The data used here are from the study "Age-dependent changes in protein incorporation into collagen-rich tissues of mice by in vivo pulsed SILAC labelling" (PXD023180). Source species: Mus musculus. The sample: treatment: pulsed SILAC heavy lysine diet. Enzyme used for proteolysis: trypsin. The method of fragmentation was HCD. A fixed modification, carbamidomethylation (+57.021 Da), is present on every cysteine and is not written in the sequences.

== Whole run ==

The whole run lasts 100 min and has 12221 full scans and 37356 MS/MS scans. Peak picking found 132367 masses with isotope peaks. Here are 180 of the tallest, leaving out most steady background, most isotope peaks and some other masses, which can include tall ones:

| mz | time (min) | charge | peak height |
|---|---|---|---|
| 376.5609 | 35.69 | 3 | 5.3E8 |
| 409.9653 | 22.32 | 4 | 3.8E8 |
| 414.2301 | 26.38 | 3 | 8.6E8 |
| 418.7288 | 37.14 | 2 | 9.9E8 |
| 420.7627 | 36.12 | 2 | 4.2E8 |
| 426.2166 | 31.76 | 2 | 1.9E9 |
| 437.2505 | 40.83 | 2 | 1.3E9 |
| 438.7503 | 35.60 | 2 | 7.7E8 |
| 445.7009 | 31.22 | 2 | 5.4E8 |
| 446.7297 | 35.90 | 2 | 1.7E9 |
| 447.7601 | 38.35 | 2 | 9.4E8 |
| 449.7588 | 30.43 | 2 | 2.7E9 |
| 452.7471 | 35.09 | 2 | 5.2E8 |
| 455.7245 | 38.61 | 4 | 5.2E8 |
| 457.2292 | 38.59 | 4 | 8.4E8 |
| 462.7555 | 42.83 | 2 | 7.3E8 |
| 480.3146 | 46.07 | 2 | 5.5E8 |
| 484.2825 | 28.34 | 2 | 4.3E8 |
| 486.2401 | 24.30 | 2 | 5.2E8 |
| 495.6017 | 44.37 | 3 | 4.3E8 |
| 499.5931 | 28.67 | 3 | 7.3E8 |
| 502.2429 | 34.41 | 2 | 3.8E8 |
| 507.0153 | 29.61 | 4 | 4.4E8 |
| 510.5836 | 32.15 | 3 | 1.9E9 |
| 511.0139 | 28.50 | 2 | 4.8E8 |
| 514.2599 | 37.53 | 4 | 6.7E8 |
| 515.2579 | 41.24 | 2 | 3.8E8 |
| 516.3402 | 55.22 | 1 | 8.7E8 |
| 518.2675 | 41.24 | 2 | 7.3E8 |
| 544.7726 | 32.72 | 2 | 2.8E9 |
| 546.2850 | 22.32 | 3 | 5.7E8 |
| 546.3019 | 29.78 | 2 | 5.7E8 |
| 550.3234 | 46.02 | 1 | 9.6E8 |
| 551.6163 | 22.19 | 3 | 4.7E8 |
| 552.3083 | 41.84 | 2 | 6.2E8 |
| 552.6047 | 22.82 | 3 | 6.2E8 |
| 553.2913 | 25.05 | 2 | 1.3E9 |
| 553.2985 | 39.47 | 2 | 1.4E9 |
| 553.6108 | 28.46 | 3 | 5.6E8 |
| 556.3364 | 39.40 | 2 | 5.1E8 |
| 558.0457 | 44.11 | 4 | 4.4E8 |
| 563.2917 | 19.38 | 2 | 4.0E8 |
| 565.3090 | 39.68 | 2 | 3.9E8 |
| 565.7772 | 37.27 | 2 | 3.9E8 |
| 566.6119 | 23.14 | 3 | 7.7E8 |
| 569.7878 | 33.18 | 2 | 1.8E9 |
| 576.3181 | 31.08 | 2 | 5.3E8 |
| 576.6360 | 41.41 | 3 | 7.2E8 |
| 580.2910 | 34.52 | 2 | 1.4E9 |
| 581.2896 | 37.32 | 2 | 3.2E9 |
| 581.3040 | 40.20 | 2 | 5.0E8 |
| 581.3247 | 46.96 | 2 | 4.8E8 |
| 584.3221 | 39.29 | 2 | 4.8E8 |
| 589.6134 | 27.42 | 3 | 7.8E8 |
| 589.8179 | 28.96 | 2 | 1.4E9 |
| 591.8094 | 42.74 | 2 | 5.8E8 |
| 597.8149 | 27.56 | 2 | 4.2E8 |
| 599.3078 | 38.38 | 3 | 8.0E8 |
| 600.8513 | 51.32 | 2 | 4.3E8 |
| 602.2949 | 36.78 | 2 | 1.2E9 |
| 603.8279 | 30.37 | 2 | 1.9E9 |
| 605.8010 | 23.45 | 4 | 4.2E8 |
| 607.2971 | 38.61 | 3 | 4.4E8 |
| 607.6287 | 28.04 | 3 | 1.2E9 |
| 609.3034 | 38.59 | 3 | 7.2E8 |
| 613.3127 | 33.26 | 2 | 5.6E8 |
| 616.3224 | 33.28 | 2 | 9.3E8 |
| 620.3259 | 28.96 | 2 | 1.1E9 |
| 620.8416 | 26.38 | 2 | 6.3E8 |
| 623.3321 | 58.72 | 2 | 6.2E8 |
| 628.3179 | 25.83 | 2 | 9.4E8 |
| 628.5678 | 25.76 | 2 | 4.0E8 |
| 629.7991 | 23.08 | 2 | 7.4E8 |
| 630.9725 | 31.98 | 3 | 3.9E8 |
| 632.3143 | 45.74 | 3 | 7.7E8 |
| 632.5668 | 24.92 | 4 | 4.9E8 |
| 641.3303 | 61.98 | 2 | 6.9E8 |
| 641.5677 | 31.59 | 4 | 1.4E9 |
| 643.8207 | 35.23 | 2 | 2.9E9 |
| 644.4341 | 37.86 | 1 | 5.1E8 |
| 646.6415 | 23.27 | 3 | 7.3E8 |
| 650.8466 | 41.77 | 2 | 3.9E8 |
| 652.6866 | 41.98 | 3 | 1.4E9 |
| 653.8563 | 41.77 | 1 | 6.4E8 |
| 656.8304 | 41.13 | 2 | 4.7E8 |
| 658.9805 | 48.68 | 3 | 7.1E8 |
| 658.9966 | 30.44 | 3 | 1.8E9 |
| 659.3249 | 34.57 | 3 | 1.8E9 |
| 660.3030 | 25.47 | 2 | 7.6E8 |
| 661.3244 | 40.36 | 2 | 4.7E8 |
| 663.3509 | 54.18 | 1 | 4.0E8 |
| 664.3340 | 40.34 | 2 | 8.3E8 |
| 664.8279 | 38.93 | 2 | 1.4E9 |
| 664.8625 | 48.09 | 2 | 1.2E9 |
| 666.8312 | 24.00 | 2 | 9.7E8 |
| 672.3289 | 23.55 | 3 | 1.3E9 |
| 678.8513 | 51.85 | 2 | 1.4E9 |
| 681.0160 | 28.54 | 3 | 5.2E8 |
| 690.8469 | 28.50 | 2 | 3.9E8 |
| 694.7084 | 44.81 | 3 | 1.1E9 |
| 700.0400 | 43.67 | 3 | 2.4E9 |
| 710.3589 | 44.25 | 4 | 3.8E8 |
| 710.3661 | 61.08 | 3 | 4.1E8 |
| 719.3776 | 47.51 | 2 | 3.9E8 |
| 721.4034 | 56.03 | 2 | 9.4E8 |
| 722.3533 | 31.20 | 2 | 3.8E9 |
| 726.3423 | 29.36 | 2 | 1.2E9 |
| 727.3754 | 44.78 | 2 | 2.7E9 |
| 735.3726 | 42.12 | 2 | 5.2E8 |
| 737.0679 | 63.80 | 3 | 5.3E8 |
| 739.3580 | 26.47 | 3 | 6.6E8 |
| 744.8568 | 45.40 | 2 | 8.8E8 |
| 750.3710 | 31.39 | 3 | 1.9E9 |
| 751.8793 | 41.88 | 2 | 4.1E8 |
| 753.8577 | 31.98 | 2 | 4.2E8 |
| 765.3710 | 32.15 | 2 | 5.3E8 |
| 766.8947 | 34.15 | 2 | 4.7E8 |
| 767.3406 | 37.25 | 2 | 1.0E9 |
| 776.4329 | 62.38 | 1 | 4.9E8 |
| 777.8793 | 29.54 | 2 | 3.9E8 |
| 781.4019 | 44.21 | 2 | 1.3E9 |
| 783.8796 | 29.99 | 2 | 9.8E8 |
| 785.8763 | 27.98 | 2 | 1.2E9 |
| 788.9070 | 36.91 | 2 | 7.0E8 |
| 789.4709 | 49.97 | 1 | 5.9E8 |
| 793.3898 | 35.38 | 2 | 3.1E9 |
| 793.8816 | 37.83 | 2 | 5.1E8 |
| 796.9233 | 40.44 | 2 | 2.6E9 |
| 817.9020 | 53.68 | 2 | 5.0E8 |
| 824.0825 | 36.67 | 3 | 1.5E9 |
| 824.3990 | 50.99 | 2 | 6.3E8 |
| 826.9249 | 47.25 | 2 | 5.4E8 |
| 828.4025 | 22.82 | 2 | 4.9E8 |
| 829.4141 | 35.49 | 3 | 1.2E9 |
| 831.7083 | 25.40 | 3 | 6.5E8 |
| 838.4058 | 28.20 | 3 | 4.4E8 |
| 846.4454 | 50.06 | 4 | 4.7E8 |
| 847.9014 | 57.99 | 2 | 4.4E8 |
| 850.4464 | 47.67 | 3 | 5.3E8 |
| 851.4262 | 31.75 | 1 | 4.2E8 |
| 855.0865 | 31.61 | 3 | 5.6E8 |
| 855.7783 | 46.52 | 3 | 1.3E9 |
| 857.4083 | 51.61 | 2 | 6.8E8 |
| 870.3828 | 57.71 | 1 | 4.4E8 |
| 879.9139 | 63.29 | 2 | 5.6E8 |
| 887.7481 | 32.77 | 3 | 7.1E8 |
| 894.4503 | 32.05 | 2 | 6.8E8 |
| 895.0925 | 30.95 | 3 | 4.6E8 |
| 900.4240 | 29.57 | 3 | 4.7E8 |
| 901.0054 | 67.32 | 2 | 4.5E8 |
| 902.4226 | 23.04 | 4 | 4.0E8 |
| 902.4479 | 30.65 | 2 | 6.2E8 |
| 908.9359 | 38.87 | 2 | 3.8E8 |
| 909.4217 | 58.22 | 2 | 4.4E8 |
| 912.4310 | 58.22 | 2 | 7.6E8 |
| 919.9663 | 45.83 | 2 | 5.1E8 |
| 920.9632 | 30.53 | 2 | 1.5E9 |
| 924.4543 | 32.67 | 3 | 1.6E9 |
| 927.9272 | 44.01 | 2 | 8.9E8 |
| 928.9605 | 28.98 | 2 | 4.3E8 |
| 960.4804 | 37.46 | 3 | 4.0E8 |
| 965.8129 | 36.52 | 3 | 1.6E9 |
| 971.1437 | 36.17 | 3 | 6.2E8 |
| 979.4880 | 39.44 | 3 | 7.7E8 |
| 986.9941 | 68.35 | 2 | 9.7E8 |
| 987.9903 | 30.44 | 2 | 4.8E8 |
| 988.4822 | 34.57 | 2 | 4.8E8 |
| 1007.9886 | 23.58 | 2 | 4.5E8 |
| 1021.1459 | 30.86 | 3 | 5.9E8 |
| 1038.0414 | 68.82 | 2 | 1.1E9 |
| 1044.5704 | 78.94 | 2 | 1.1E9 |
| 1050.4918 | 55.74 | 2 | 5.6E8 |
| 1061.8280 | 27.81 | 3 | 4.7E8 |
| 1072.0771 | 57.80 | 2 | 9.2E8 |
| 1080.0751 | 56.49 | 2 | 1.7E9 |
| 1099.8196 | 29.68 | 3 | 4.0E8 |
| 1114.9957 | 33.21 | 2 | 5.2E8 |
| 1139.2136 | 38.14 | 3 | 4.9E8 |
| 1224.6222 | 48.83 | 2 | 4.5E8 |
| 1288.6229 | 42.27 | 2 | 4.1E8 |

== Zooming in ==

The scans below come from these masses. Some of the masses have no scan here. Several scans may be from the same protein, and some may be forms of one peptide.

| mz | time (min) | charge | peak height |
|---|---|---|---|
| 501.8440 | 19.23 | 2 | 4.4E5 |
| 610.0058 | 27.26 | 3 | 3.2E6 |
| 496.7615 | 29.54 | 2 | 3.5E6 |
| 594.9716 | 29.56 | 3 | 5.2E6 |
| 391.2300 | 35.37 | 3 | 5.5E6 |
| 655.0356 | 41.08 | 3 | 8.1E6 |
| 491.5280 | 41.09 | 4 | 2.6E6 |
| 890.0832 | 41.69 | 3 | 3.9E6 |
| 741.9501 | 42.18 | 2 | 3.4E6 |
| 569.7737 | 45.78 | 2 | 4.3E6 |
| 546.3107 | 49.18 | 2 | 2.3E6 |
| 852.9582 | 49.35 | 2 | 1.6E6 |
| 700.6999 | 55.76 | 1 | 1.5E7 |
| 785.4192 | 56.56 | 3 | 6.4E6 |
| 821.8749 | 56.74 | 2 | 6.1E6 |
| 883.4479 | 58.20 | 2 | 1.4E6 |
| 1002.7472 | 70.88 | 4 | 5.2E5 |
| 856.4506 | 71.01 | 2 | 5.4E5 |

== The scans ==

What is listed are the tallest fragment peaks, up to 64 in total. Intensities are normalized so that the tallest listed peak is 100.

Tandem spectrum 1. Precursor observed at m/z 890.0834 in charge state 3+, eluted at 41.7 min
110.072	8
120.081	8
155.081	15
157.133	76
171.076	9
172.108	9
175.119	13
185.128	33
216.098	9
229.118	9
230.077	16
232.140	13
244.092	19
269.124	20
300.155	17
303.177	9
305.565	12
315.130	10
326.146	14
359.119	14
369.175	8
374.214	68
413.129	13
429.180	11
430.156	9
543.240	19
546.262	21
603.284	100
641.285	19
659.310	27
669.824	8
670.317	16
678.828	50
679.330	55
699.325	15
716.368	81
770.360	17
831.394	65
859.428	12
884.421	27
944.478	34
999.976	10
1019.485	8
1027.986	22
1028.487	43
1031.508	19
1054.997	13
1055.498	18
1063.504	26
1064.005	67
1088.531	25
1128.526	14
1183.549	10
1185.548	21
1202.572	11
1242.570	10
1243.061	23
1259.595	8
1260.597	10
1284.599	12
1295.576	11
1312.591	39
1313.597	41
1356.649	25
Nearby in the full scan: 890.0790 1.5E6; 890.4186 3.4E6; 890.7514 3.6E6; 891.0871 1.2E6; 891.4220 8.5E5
First choice: ALDNEAGGRPAMEPGNGSLDLGGDAAGR [99%]
From: Heterogeneous nuclear ribonucleoprotein U (Hnrnpu, Q8VEK3)
Peaks accounted for: y1 175.119 | y2 232.140 | y3 303.177 | y4 374.214 | y6 546.262 | y7 603.284 | y8 716.368 | y9 831.394 | y10 944.478 | y11 1031.508 | y12 1088.531 | y13 1202.572 | y14 1259.595 | y15 1356.649 | y15++ 678.828 | y22++ 1027.986 | y23++ 1063.504 | y26++ 1242.570 | b2 185.128 | b3 300.155 | b5 543.240 | b9 884.421 | b12 1183.549 | b13 1312.591 | y13-NH3 1185.548 | y15-H2O++ 669.824 | y15-NH3++ 670.317 | y23-NH3++ 1054.997 | b13-NH3 1295.576 | a2 157.133 | a13 1284.599 | int PG 155.081 | int NE-CO 216.098 | int LD 229.118 | int DN 230.077 | int NE 244.092 | int PGN 269.124 | int NEA 315.130 | int PGNG 326.146 | int DNE 359.119 | int PAME 429.180 | int DNEA 430.156 | y15++ isotope 679.330 | y22++ isotope 1028.487 | y23-NH3++ isotope 1055.498 | y26++ isotope 1243.061 | y14 isotope 1260.597 | b13 isotope 1313.597

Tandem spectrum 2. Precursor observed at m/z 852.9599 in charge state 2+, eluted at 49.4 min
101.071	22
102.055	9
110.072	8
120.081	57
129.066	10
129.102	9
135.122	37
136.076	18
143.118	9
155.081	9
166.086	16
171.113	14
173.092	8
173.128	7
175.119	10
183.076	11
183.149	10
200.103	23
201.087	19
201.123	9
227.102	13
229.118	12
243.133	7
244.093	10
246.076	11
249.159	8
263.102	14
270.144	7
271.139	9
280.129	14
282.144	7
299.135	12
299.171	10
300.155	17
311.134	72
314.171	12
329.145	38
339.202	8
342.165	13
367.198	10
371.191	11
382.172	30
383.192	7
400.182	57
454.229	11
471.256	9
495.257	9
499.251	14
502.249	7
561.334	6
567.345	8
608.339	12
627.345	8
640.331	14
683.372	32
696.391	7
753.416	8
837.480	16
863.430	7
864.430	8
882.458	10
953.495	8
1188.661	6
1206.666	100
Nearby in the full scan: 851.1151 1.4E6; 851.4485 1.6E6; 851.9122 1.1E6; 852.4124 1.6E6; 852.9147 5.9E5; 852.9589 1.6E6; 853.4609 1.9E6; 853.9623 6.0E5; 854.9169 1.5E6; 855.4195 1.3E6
First choice: EAQAVPATLQELEATK[Label:13C(6)] [90%]
From: Plectin (Plec, Q9QXS1)
Peaks accounted for: y5 567.345 | y6 696.391 | y11 1206.666 | b2 201.087 | b3 329.145 | b4 400.182 | b5 499.251 | y1-H2O 135.122 | y11-H2O 1188.661 | b2-H2O 183.076 | b3-H2O 311.134 | b4-H2O 382.172 | a1 102.055 | a2 173.092 | a5 471.256 | int PAT 270.144 | int AQA 271.139 | int QAV 299.171 | int LEA 314.171 | int AVPA 339.202 | int LQE 371.191 | int PATLQE 640.331 | imm(Q) 101.071

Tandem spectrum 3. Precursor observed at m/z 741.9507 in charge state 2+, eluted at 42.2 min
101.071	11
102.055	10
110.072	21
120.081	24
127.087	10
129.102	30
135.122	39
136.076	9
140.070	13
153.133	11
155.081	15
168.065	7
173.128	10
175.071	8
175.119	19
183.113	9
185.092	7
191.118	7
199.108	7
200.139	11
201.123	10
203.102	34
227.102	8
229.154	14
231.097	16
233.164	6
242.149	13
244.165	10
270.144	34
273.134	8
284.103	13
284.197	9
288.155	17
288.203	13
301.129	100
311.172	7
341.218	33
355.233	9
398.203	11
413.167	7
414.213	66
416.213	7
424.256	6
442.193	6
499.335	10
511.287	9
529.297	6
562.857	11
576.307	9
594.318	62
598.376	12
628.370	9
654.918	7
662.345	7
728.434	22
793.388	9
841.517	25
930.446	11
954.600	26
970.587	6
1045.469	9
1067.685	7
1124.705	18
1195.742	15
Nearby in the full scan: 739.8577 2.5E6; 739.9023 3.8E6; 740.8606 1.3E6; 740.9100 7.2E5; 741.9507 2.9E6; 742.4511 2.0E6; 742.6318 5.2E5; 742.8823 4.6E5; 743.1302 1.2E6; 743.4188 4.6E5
First choice: SSIAGLLLK[Label:13C(6)]PTNEK[Label:13C(6)] [99%]
From: Plectin (Plec, Q9QXS1)
Peaks accounted for: y1 153.133 | y5 594.318 | y6 728.434 | y7 841.517 | y8 954.600 | y9 1067.685 | y10 1124.705 | y10++ 562.857 | y11 1195.742 | y11++ 598.376 | y12++ 654.918 | b2 175.071 | b3 288.155 | b5 416.213 | b6 529.297 | y1-H2O 135.122 | y5-H2O 576.307 | b3-H2O 270.144 | b5-H2O 398.203 | b6-H2O 511.287 | int IAG 242.149 | int GLL 284.197 | int IAGL 355.233 | int PTNE 442.193 | imm(E) 102.055

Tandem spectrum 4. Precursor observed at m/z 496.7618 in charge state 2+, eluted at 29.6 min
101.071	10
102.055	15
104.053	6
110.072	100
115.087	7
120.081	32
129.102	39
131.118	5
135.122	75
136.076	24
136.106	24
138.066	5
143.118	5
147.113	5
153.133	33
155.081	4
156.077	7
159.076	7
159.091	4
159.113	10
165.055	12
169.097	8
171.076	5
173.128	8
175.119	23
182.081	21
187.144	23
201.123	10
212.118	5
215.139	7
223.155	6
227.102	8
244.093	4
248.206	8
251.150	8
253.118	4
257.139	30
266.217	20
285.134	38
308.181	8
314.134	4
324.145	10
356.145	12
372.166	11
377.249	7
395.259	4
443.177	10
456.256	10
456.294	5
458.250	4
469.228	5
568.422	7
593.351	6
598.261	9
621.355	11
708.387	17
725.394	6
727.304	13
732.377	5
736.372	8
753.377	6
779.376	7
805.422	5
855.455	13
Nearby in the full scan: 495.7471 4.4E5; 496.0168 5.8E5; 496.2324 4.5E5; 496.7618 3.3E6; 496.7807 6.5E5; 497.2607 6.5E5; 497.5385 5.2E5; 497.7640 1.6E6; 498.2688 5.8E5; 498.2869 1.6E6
First choice: HFSPEELK[Label:13C(6)] [99%]
From: Alpha-crystallin B chain (Cryab, P23927)
Peaks accounted for: y1 153.133 | y2 266.217 | y3 395.259 | y5 621.355 | y6 708.387 | y7 855.455 | b2 285.134 | b3 372.166 | b5 598.261 | b6 727.304 | y1-H2O 135.122 | y1-NH3 136.106 | y2-H2O 248.206 | y3-H2O 377.249 | a2 257.139 | int PE 227.102 | int SPE 314.134 | int PEE 356.145 | int SPEE 443.177 | int PEEL 469.228 | imm(E) 102.055 | imm(H) 110.072 | imm(F) 120.081

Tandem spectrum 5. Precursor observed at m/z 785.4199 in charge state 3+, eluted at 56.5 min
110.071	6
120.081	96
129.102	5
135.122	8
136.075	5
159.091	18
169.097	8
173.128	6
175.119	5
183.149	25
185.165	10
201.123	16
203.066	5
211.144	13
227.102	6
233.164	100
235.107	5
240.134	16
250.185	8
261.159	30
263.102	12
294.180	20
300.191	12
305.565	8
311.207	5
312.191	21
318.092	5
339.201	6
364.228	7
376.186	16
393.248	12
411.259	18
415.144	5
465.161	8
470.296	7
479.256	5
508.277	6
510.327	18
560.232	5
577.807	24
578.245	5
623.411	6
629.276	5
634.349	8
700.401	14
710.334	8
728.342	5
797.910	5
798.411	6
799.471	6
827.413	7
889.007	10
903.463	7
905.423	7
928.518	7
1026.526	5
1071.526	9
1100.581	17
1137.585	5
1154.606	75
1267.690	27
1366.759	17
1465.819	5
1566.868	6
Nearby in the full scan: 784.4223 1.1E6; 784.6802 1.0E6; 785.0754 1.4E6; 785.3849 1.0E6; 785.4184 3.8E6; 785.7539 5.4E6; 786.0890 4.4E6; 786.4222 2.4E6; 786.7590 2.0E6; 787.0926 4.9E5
First choice: LFDSDPITVVLPEEVSK[Label:13C(6)]DNPK[Label:13C(6)] [99%]
From: Clusterin (Clu, Q06890)
Peaks accounted for: y2 250.185 | y3 364.228 | y4 479.256 | y4++ 240.134 | y6 700.401 | y7 799.471 | y8 928.518 | y10 1154.606 | y10++ 577.807 | y11 1267.690 | y11++ 634.349 | y12 1366.759 | y13 1465.819 | y14 1566.868 | y16++ 889.007 | b2 261.159 | b3 376.186 | b5 578.245 | y1-H2O 135.122 | y10-NH3 1137.585 | b5-H2O 560.232 | a2 233.164 | int TV-CO 173.128 | int PI-CO 183.149 | int TV 201.123 | int DS 203.066 | int PI 211.144 | int PE 227.102 | int FD-CO 235.107 | int FD 263.102 | int PIT-H2O 294.180 | int TVV 300.191 | int PIT 312.191 | int DSD 318.092 | int PITV 411.259 | int DSDP 415.144 | int FDSD 465.161 | int PITVV 510.327 | int PITVVL 623.411 | imm(F) 120.081

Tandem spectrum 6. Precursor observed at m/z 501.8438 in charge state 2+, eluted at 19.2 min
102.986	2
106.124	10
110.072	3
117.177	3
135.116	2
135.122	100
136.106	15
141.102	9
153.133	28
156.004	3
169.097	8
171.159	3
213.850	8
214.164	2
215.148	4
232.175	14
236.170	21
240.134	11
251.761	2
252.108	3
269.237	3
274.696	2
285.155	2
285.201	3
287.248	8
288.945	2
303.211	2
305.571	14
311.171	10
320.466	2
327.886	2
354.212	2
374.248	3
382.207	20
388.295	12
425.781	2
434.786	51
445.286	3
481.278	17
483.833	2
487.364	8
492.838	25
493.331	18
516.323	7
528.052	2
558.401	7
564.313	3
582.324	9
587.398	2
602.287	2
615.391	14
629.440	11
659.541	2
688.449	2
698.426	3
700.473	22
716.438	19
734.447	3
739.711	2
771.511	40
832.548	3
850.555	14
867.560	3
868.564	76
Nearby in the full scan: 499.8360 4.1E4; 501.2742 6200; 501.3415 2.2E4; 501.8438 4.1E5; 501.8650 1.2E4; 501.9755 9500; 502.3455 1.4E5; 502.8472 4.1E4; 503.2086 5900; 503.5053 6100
First choice: K[Label:13C(6)]PAAAAVTK[Label:13C(6)]K[Label:13C(6)] [99%]
From: Histone H1.2 (H1-2, P15864)
Peaks accounted for: y1 153.133 | y2 287.248 | y3 388.295 | y4 487.364 | y5 558.401 | y6 629.440 | y7 700.473 | y8 771.511 | y9 868.564 | y9++ 434.786 | b2 232.175 | b3 303.211 | b4 374.248 | b5 445.286 | b6 516.323 | b7 615.391 | b8 716.438 | b9 850.555 | b9++ 425.781 | y1-H2O 135.122 | y1-NH3 136.106 | y2-H2O 269.237 | b2-H2O 214.164 | b2-NH3 215.148 | b3-H2O 285.201 | b8-H2O 698.426 | b9-H2O 832.548 | a7 587.398 | a8 688.449 | precursor-H2O++ 492.838 | precursor-NH3++ 493.331 | int PA-CO 141.102 | int PA 169.097 | int TK[Label:13C(6)] 236.170 | int PAA 240.134 | int AAAA 285.155 | int PAAA 311.171 | int PAAAA 382.207 | int PAAAAV 481.278

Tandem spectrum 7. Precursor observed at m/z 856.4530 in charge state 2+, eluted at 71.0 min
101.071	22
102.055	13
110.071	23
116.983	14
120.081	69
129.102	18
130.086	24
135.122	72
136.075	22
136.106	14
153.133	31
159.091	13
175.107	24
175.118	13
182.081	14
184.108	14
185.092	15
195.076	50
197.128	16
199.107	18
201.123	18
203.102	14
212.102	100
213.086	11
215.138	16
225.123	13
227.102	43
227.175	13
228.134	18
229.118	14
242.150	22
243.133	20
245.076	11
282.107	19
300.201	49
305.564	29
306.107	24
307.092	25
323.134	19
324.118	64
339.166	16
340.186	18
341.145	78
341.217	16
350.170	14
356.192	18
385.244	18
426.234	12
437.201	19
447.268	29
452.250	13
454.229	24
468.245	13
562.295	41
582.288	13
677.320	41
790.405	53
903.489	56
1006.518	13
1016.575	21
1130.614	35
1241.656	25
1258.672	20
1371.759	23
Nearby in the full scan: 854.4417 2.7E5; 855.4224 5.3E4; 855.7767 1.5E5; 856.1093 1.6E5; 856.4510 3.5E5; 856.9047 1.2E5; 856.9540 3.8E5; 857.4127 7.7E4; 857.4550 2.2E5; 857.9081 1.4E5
First choice: NPELQNLLLDDFFK[Label:13C(6)] [99%]
From: 6-phosphogluconate dehydrogenase, decarboxylating (Pgd, Q9DCD0)
Peaks accounted for: y1 153.133 | y2 300.201 | y3 447.268 | y4 562.295 | y5 677.320 | y6 790.405 | y7 903.489 | y7++ 452.250 | y8 1016.575 | y9 1130.614 | y10 1258.672 | y11 1371.759 | b2 212.102 | b3 341.145 | b4 454.229 | b5 582.288 | y1-H2O 135.122 | y1-NH3 136.106 | y10-NH3 1241.656 | b2-NH3 195.076 | b3-H2O 323.134 | b3-NH3 324.118 | b4-NH3 437.201 | a2 184.108 | a4 426.234 | int PE-CO 199.107 | int LD-CO 201.123 | int EL-CO 215.138 | int EL-H2O 225.123 | int PE 227.102 | int LL 227.175 | int NL 228.134 | int LD 229.118 | int LQ 242.150 | int EL 243.133 | int PEL 340.186 | int NLL 341.217 | int LQN 356.192 | int PELQ 468.245 | imm(Q) 101.071 | imm(E) 102.055 | imm(F) 120.081

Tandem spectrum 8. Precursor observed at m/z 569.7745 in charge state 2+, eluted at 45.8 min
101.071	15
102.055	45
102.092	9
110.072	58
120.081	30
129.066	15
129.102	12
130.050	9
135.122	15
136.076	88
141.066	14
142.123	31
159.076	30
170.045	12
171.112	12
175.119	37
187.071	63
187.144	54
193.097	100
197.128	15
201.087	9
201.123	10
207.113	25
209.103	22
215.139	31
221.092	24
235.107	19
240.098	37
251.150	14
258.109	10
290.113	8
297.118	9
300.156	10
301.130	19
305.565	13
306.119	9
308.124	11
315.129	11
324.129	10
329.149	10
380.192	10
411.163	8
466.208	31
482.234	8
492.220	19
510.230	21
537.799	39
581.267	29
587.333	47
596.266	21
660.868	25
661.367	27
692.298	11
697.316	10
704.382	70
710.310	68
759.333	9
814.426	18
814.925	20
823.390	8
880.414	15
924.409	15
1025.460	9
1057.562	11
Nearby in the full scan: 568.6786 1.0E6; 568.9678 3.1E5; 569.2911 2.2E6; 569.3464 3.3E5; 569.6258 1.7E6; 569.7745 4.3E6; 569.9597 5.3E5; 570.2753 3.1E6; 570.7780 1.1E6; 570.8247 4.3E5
First choice: ITSEELHYF [55%]
From: Cytochrome b-c1 complex subunit 2, mitochondrial (Uqcrc2, Q9DB77), if the peptide is right
Peaks accounted for: y2 329.149 | y3 466.208 | y7 924.409 | y8 1025.460 | b2 215.139 | b2-H2O 197.128 | a2 187.144 | int ELH 380.192 | imm(E) 102.055 | imm(H) 110.072 | imm(F) 120.081 | imm(Y) 136.076

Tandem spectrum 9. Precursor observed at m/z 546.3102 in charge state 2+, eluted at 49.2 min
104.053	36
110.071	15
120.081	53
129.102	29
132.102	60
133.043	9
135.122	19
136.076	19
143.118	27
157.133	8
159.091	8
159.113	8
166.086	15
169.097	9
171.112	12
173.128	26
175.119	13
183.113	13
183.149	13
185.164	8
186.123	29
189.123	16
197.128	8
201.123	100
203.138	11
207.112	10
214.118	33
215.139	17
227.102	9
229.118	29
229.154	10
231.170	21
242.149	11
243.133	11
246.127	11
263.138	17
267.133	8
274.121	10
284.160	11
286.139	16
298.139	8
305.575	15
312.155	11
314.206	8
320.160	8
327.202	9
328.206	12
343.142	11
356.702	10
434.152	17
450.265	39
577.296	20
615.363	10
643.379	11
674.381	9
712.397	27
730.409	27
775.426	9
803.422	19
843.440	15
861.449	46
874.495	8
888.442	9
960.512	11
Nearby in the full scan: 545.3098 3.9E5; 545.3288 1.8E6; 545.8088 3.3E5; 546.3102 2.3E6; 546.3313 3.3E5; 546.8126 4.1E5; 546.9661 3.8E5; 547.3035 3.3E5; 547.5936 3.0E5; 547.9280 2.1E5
First choice: KGSISGISMVL [99%]
From: ATP synthase F(0) complex subunit f, mitochondrial (Atp5mf, P56135)
Peaks accounted for: y1 132.102 | y2 231.170 | b2 186.123 | b7 643.379 | b8 730.409 | b9 861.449 | b10 960.512 | b2-NH3 169.097 | b8-H2O 712.397 | b8-H2O++ 356.702 | b9-H2O 843.440 | imm(M) 104.053

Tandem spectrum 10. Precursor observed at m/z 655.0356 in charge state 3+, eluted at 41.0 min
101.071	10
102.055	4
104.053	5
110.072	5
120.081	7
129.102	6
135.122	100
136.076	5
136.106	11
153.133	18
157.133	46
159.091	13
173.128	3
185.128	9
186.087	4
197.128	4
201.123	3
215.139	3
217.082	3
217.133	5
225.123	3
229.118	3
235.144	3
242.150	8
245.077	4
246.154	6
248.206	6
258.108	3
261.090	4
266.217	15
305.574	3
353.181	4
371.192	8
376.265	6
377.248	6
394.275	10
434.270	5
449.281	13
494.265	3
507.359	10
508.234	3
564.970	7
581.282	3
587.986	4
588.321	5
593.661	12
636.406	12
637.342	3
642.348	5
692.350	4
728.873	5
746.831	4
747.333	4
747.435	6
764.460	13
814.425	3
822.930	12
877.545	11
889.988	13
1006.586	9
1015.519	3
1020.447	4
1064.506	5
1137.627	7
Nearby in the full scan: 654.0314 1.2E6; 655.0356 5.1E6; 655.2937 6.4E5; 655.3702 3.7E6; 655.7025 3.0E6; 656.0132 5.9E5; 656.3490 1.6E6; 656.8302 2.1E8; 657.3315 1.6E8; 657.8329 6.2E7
First choice: ALK[Label:13C(6)]DEEK[Label:13C(6)]MELQEIQLK[Label:13C(6)] [99%]
From: Tropomyosin alpha-3 chain (Tpm3, P21107)
Peaks accounted for: y1 153.133 | y2 266.217 | y3 394.275 | y4 507.359 | y5 636.406 | y6 764.460 | y7 877.545 | y8 1006.586 | y9 1137.627 | y13++ 822.930 | y14++ 889.988 | y14+++ 593.661 | b2 185.128 | b4 434.270 | b6 692.350 | b12++ 728.873 | y1-H2O 135.122 | y1-NH3 136.106 | y2-H2O 248.206 | y3-H2O 376.265 | y3-NH3 377.248 | y6-NH3 747.435 | a2 157.133 | int DE-CO 217.082 | int LQ 242.150 | int DE 245.077 | int QE 258.108 | int ME 261.090 | int ELQ-H2O 353.181 | int ELQ 371.192 | int K[Label:13C(6)]DEE 508.234 | imm(Q) 101.071 | imm(E) 102.055 | imm(M) 104.053

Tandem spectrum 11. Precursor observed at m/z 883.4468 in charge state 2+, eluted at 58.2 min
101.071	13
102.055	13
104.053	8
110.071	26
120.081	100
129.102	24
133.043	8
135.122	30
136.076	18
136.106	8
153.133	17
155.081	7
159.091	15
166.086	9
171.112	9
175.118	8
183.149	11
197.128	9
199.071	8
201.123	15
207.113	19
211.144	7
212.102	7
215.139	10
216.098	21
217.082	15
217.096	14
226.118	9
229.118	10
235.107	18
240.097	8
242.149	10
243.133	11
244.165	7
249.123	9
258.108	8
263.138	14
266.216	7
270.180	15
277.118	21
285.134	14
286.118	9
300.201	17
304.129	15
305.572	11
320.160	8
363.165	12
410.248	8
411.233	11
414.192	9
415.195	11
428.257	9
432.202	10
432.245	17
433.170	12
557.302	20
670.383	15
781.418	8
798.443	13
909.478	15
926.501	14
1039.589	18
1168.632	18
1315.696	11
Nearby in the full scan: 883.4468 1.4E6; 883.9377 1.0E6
First choice: FSSEFELQQLEQFK[Label:13C(6)] [90%]
From: Aminopeptidase N (Anpep, P97449)
Peaks accounted for: y1 153.133 | y2 300.201 | y3 428.257 | y4 557.302 | y5 670.383 | y6 798.443 | y7 926.501 | y8 1039.589 | y9 1168.632 | y10 1315.696 | b2 235.107 | y1-H2O 135.122 | y1-NH3 136.106 | y3-H2O 410.248 | y3-NH3 411.233 | y6-NH3 781.418 | y7-NH3 909.478 | b2-H2O 217.096 | b3-H2O 304.129 | b4-H2O 433.170 | a2 207.113 | int SE-H2O 199.071 | int EL-CO 215.139 | int SE 217.082 | int EQ-H2O 240.097 | int LQ 242.149 | int EL 243.133 | int EF-CO 249.123 | int EQ 258.108 | int EF 277.118 | imm(Q) 101.071 | imm(E) 102.055 | imm(F) 120.081

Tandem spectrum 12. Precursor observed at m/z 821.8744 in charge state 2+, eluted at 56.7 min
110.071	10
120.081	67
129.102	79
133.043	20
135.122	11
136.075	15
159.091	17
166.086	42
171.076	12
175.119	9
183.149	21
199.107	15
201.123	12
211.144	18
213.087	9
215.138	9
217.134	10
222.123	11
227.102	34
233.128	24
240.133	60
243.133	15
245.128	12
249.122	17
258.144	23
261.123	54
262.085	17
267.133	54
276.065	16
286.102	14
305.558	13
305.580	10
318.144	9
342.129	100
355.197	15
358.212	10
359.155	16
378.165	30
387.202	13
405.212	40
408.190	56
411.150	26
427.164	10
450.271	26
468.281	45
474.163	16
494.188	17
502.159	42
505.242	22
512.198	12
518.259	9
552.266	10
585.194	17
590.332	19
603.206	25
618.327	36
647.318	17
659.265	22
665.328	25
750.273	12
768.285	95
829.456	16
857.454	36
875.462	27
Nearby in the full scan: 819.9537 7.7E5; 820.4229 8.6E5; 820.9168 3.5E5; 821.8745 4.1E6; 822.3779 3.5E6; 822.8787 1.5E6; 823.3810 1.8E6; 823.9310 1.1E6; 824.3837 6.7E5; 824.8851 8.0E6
First choice: EKPYFPIPEDCTF [99%]
From: Heterogeneous nuclear ribonucleoprotein U (Hnrnpu, Q8VEK3)
Peaks accounted for: y1 166.086 | y2 267.133 | y3 427.164 | y6 768.285 | b2 258.144 | b3 355.197 | b4 518.259 | b5 665.328 | b7 875.462 | y2-H2O 249.122 | y6-H2O 750.273 | b2-H2O 240.133 | b5-H2O 647.318 | b7-H2O 857.454 | int PED 342.129 | int FPI 358.212 | int PYF 408.190 | int PEDC 502.159 | int PYFP 505.242 | int PIPED 552.266 | int PEDCT 603.206 | int PYFPI 618.327 | imm(F) 120.081 | imm(C(cam)) 133.043 | imm(Y) 136.075

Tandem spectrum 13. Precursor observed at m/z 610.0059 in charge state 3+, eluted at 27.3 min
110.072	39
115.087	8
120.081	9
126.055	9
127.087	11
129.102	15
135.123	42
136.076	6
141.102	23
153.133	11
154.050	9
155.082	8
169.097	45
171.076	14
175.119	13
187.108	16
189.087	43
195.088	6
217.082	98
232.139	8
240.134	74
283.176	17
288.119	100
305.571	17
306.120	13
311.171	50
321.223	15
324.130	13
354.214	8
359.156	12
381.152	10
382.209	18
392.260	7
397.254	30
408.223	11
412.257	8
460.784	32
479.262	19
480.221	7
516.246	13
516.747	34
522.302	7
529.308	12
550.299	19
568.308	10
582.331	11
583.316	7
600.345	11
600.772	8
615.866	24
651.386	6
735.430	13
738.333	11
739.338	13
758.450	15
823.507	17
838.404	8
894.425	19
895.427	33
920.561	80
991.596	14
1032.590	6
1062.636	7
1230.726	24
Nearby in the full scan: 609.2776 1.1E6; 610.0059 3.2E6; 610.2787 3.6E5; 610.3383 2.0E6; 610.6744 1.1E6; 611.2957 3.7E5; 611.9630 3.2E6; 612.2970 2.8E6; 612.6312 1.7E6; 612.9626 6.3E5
First choice: SEAAPAAPAAAPPAEK[Label:13C(6)]APAK[Label:13C(6)] [99%]
From: Histone H1.2 (H1-2, P15864)
Peaks accounted for: y1 153.133 | y3 321.223 | y4 392.260 | y8 823.507 | y8++ 412.257 | y9 920.561 | y9++ 460.784 | y10 991.596 | y11 1062.636 | y13 1230.726 | y13++ 615.866 | y14++ 651.386 | y16++ 735.430 | b2 217.082 | b3 288.119 | b4 359.156 | y1-H2O 135.123 | a2 189.087 | int AAP 240.134 | int AAPA 311.171 | int PAAPA 408.223 | int PAAPAA 479.262 | int PPAEK[Label:13C(6)] 529.308 | int PPAEK[Label:13C(6)]A 600.345

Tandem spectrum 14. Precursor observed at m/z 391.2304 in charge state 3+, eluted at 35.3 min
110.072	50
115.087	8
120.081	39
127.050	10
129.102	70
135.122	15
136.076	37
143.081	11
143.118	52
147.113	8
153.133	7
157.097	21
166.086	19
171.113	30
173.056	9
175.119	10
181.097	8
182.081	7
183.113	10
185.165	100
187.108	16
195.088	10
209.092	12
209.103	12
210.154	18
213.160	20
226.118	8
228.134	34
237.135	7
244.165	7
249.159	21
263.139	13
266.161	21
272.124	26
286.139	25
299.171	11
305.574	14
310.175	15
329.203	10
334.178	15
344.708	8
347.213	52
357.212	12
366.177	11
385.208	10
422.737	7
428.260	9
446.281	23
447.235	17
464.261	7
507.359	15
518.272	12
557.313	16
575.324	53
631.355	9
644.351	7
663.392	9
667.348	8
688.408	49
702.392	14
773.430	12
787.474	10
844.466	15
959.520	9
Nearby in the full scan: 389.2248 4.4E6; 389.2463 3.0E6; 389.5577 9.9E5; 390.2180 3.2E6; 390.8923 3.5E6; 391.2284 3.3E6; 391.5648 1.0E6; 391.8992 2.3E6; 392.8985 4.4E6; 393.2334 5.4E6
First choice: VLGDVIEVHGK[Label:13C(6)] [99%]
From: Alpha-crystallin B chain (Cryab, P23927)
Peaks accounted for: y1 153.133 | y2 210.154 | y3 347.213 | y4 446.281 | y5 575.324 | y6 688.408 | y6++ 344.708 | y7 787.474 | y9 959.520 | b2 213.160 | b4 385.208 | y1-H2O 135.122 | y3-H2O 329.203 | y5-H2O 557.313 | a2 185.165 | a4 357.212 | int GDV 272.124 | int LGD 286.139 | int EVH 366.177 | imm(H) 110.072

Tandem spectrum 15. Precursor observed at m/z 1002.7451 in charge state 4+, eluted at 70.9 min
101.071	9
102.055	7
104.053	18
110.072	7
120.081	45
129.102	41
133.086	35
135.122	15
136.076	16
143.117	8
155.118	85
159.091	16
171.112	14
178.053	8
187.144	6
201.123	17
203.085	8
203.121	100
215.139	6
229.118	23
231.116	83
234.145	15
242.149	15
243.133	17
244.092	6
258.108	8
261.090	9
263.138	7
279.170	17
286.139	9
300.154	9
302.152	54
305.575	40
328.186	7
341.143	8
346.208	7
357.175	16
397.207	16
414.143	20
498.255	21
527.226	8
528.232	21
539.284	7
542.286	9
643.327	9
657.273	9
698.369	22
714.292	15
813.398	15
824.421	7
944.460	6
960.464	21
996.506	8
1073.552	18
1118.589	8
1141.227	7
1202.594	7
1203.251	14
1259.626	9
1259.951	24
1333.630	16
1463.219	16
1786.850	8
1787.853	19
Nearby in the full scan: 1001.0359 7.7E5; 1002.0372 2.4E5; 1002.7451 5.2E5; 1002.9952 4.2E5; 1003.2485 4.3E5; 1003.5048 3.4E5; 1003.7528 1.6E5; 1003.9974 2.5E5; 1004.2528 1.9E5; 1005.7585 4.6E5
First choice: VMAVDALASSHPLSSPADEIKTPDQIMELFDSITYSK picked at isotope +1 [85%]
From: Aminopeptidase N (Anpep, P97449)
Peaks accounted for: y2 234.145 | y3 397.207 | y4 498.255 | y6 698.369 | y7 813.398 | y8 960.464 | y9 1073.552 | y10 1202.594 | y11 1333.630 | y15 1786.850 | y16++ 944.460 | y26++ 1463.219 | y35+++ 1259.626 | b2 231.116 | b3 302.152 | y1-H2O 129.102 | a2 203.121 | int AV-CO 143.117 | int AV 171.112 | int IT-CO 187.144 | int LS 201.123 | int MA 203.085 | int IT 215.139 | int QI 242.149 | int EI 243.133 | int DQ 244.092 | int ME 261.090 | int AVD 286.139 | int DAL 300.154 | int PDQ 341.143 | int DQI 357.175 | imm(Q) 101.071 | imm(E) 102.055 | imm(M) 104.053 | imm(H) 110.072 | imm(F) 120.081 | imm(Y) 136.076 | y35+++ isotope 1259.951 | y15 isotope 1787.853

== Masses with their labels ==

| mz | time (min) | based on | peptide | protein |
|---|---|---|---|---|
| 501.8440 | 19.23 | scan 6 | K[Label:13C(6)]PAAAAVTK[Label:13C(6)]K[Label:13C(6)] | H1-2 |
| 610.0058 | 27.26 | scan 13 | SEAAPAAPAAAPPAEK[Label:13C(6)]APAK[Label:13C(6)] | H1-2 |
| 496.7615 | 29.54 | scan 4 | HFSPEELK[Label:13C(6)] | Cryab |
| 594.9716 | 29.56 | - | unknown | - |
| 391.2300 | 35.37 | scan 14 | VLGDVIEVHGK[Label:13C(6)] | Cryab |
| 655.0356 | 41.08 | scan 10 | ALK[Label:13C(6)]DEEK[Label:13C(6)]MELQEIQLK[Label:13C(6)] | Tpm3 |
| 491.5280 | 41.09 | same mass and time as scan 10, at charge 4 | ALK[Label:13C(6)]DEEK[Label:13C(6)]MELQEIQLK[Label:13C(6)] | Tpm3 |
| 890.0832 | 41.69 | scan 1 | ALDNEAGGRPAMEPGNGSLDLGGDAAGR | Hnrnpu |
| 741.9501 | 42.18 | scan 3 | SSIAGLLLK[Label:13C(6)]PTNEK[Label:13C(6)] | Plec |
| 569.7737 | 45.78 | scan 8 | ITSEELHYF (uncertain) | Uqcrc2, if the peptide is right |
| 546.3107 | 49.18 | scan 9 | KGSISGISMVL | Atp5mf |
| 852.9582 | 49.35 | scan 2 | EAQAVPATLQELEATK[Label:13C(6)] | Plec |
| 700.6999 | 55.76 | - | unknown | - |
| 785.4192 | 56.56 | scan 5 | LFDSDPITVVLPEEVSK[Label:13C(6)]DNPK[Label:13C(6)] | Clu |
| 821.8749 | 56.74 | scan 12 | EKPYFPIPEDCTF | Hnrnpu |
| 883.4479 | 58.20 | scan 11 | FSSEFELQQLEQFK[Label:13C(6)] | Anpep |
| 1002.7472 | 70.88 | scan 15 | VMAVDALASSHPLSSPADEIKTPDQIMELFDSITYSK picked at isotope +1 | Anpep |
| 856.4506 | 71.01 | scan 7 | NPELQNLLLDDFFK[Label:13C(6)] | Pgd |

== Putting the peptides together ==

- Scans 1 and 12: 2 peptides of Heterogeneous nuclear ribonucleoprotein U (Hnrnpu, Q8VEK3). These scans cover residues 41-68 and 439-451 of its 800 residues.
- Scans 2 and 3: 2 peptides of Plectin (Plec, Q9QXS1). These scans cover residues 1259-1274 and 2840-2853 of its 4691 residues.
- Scans 4 and 14: 2 peptides of Alpha-crystallin B chain (Cryab, P23927). These scans cover residues 83-90 and 93-103 of its 175 residues.
- Scans 6 and 13: 2 peptides of Histone H1.2 (H1-2, P15864). These scans cover residues 2-21 and 160-169 of its 212 residues.
- Scans 11 and 15: 2 peptides of Aminopeptidase N (Anpep, P97449). These scans cover residues 442-478 and 908-921 of its 966 residues.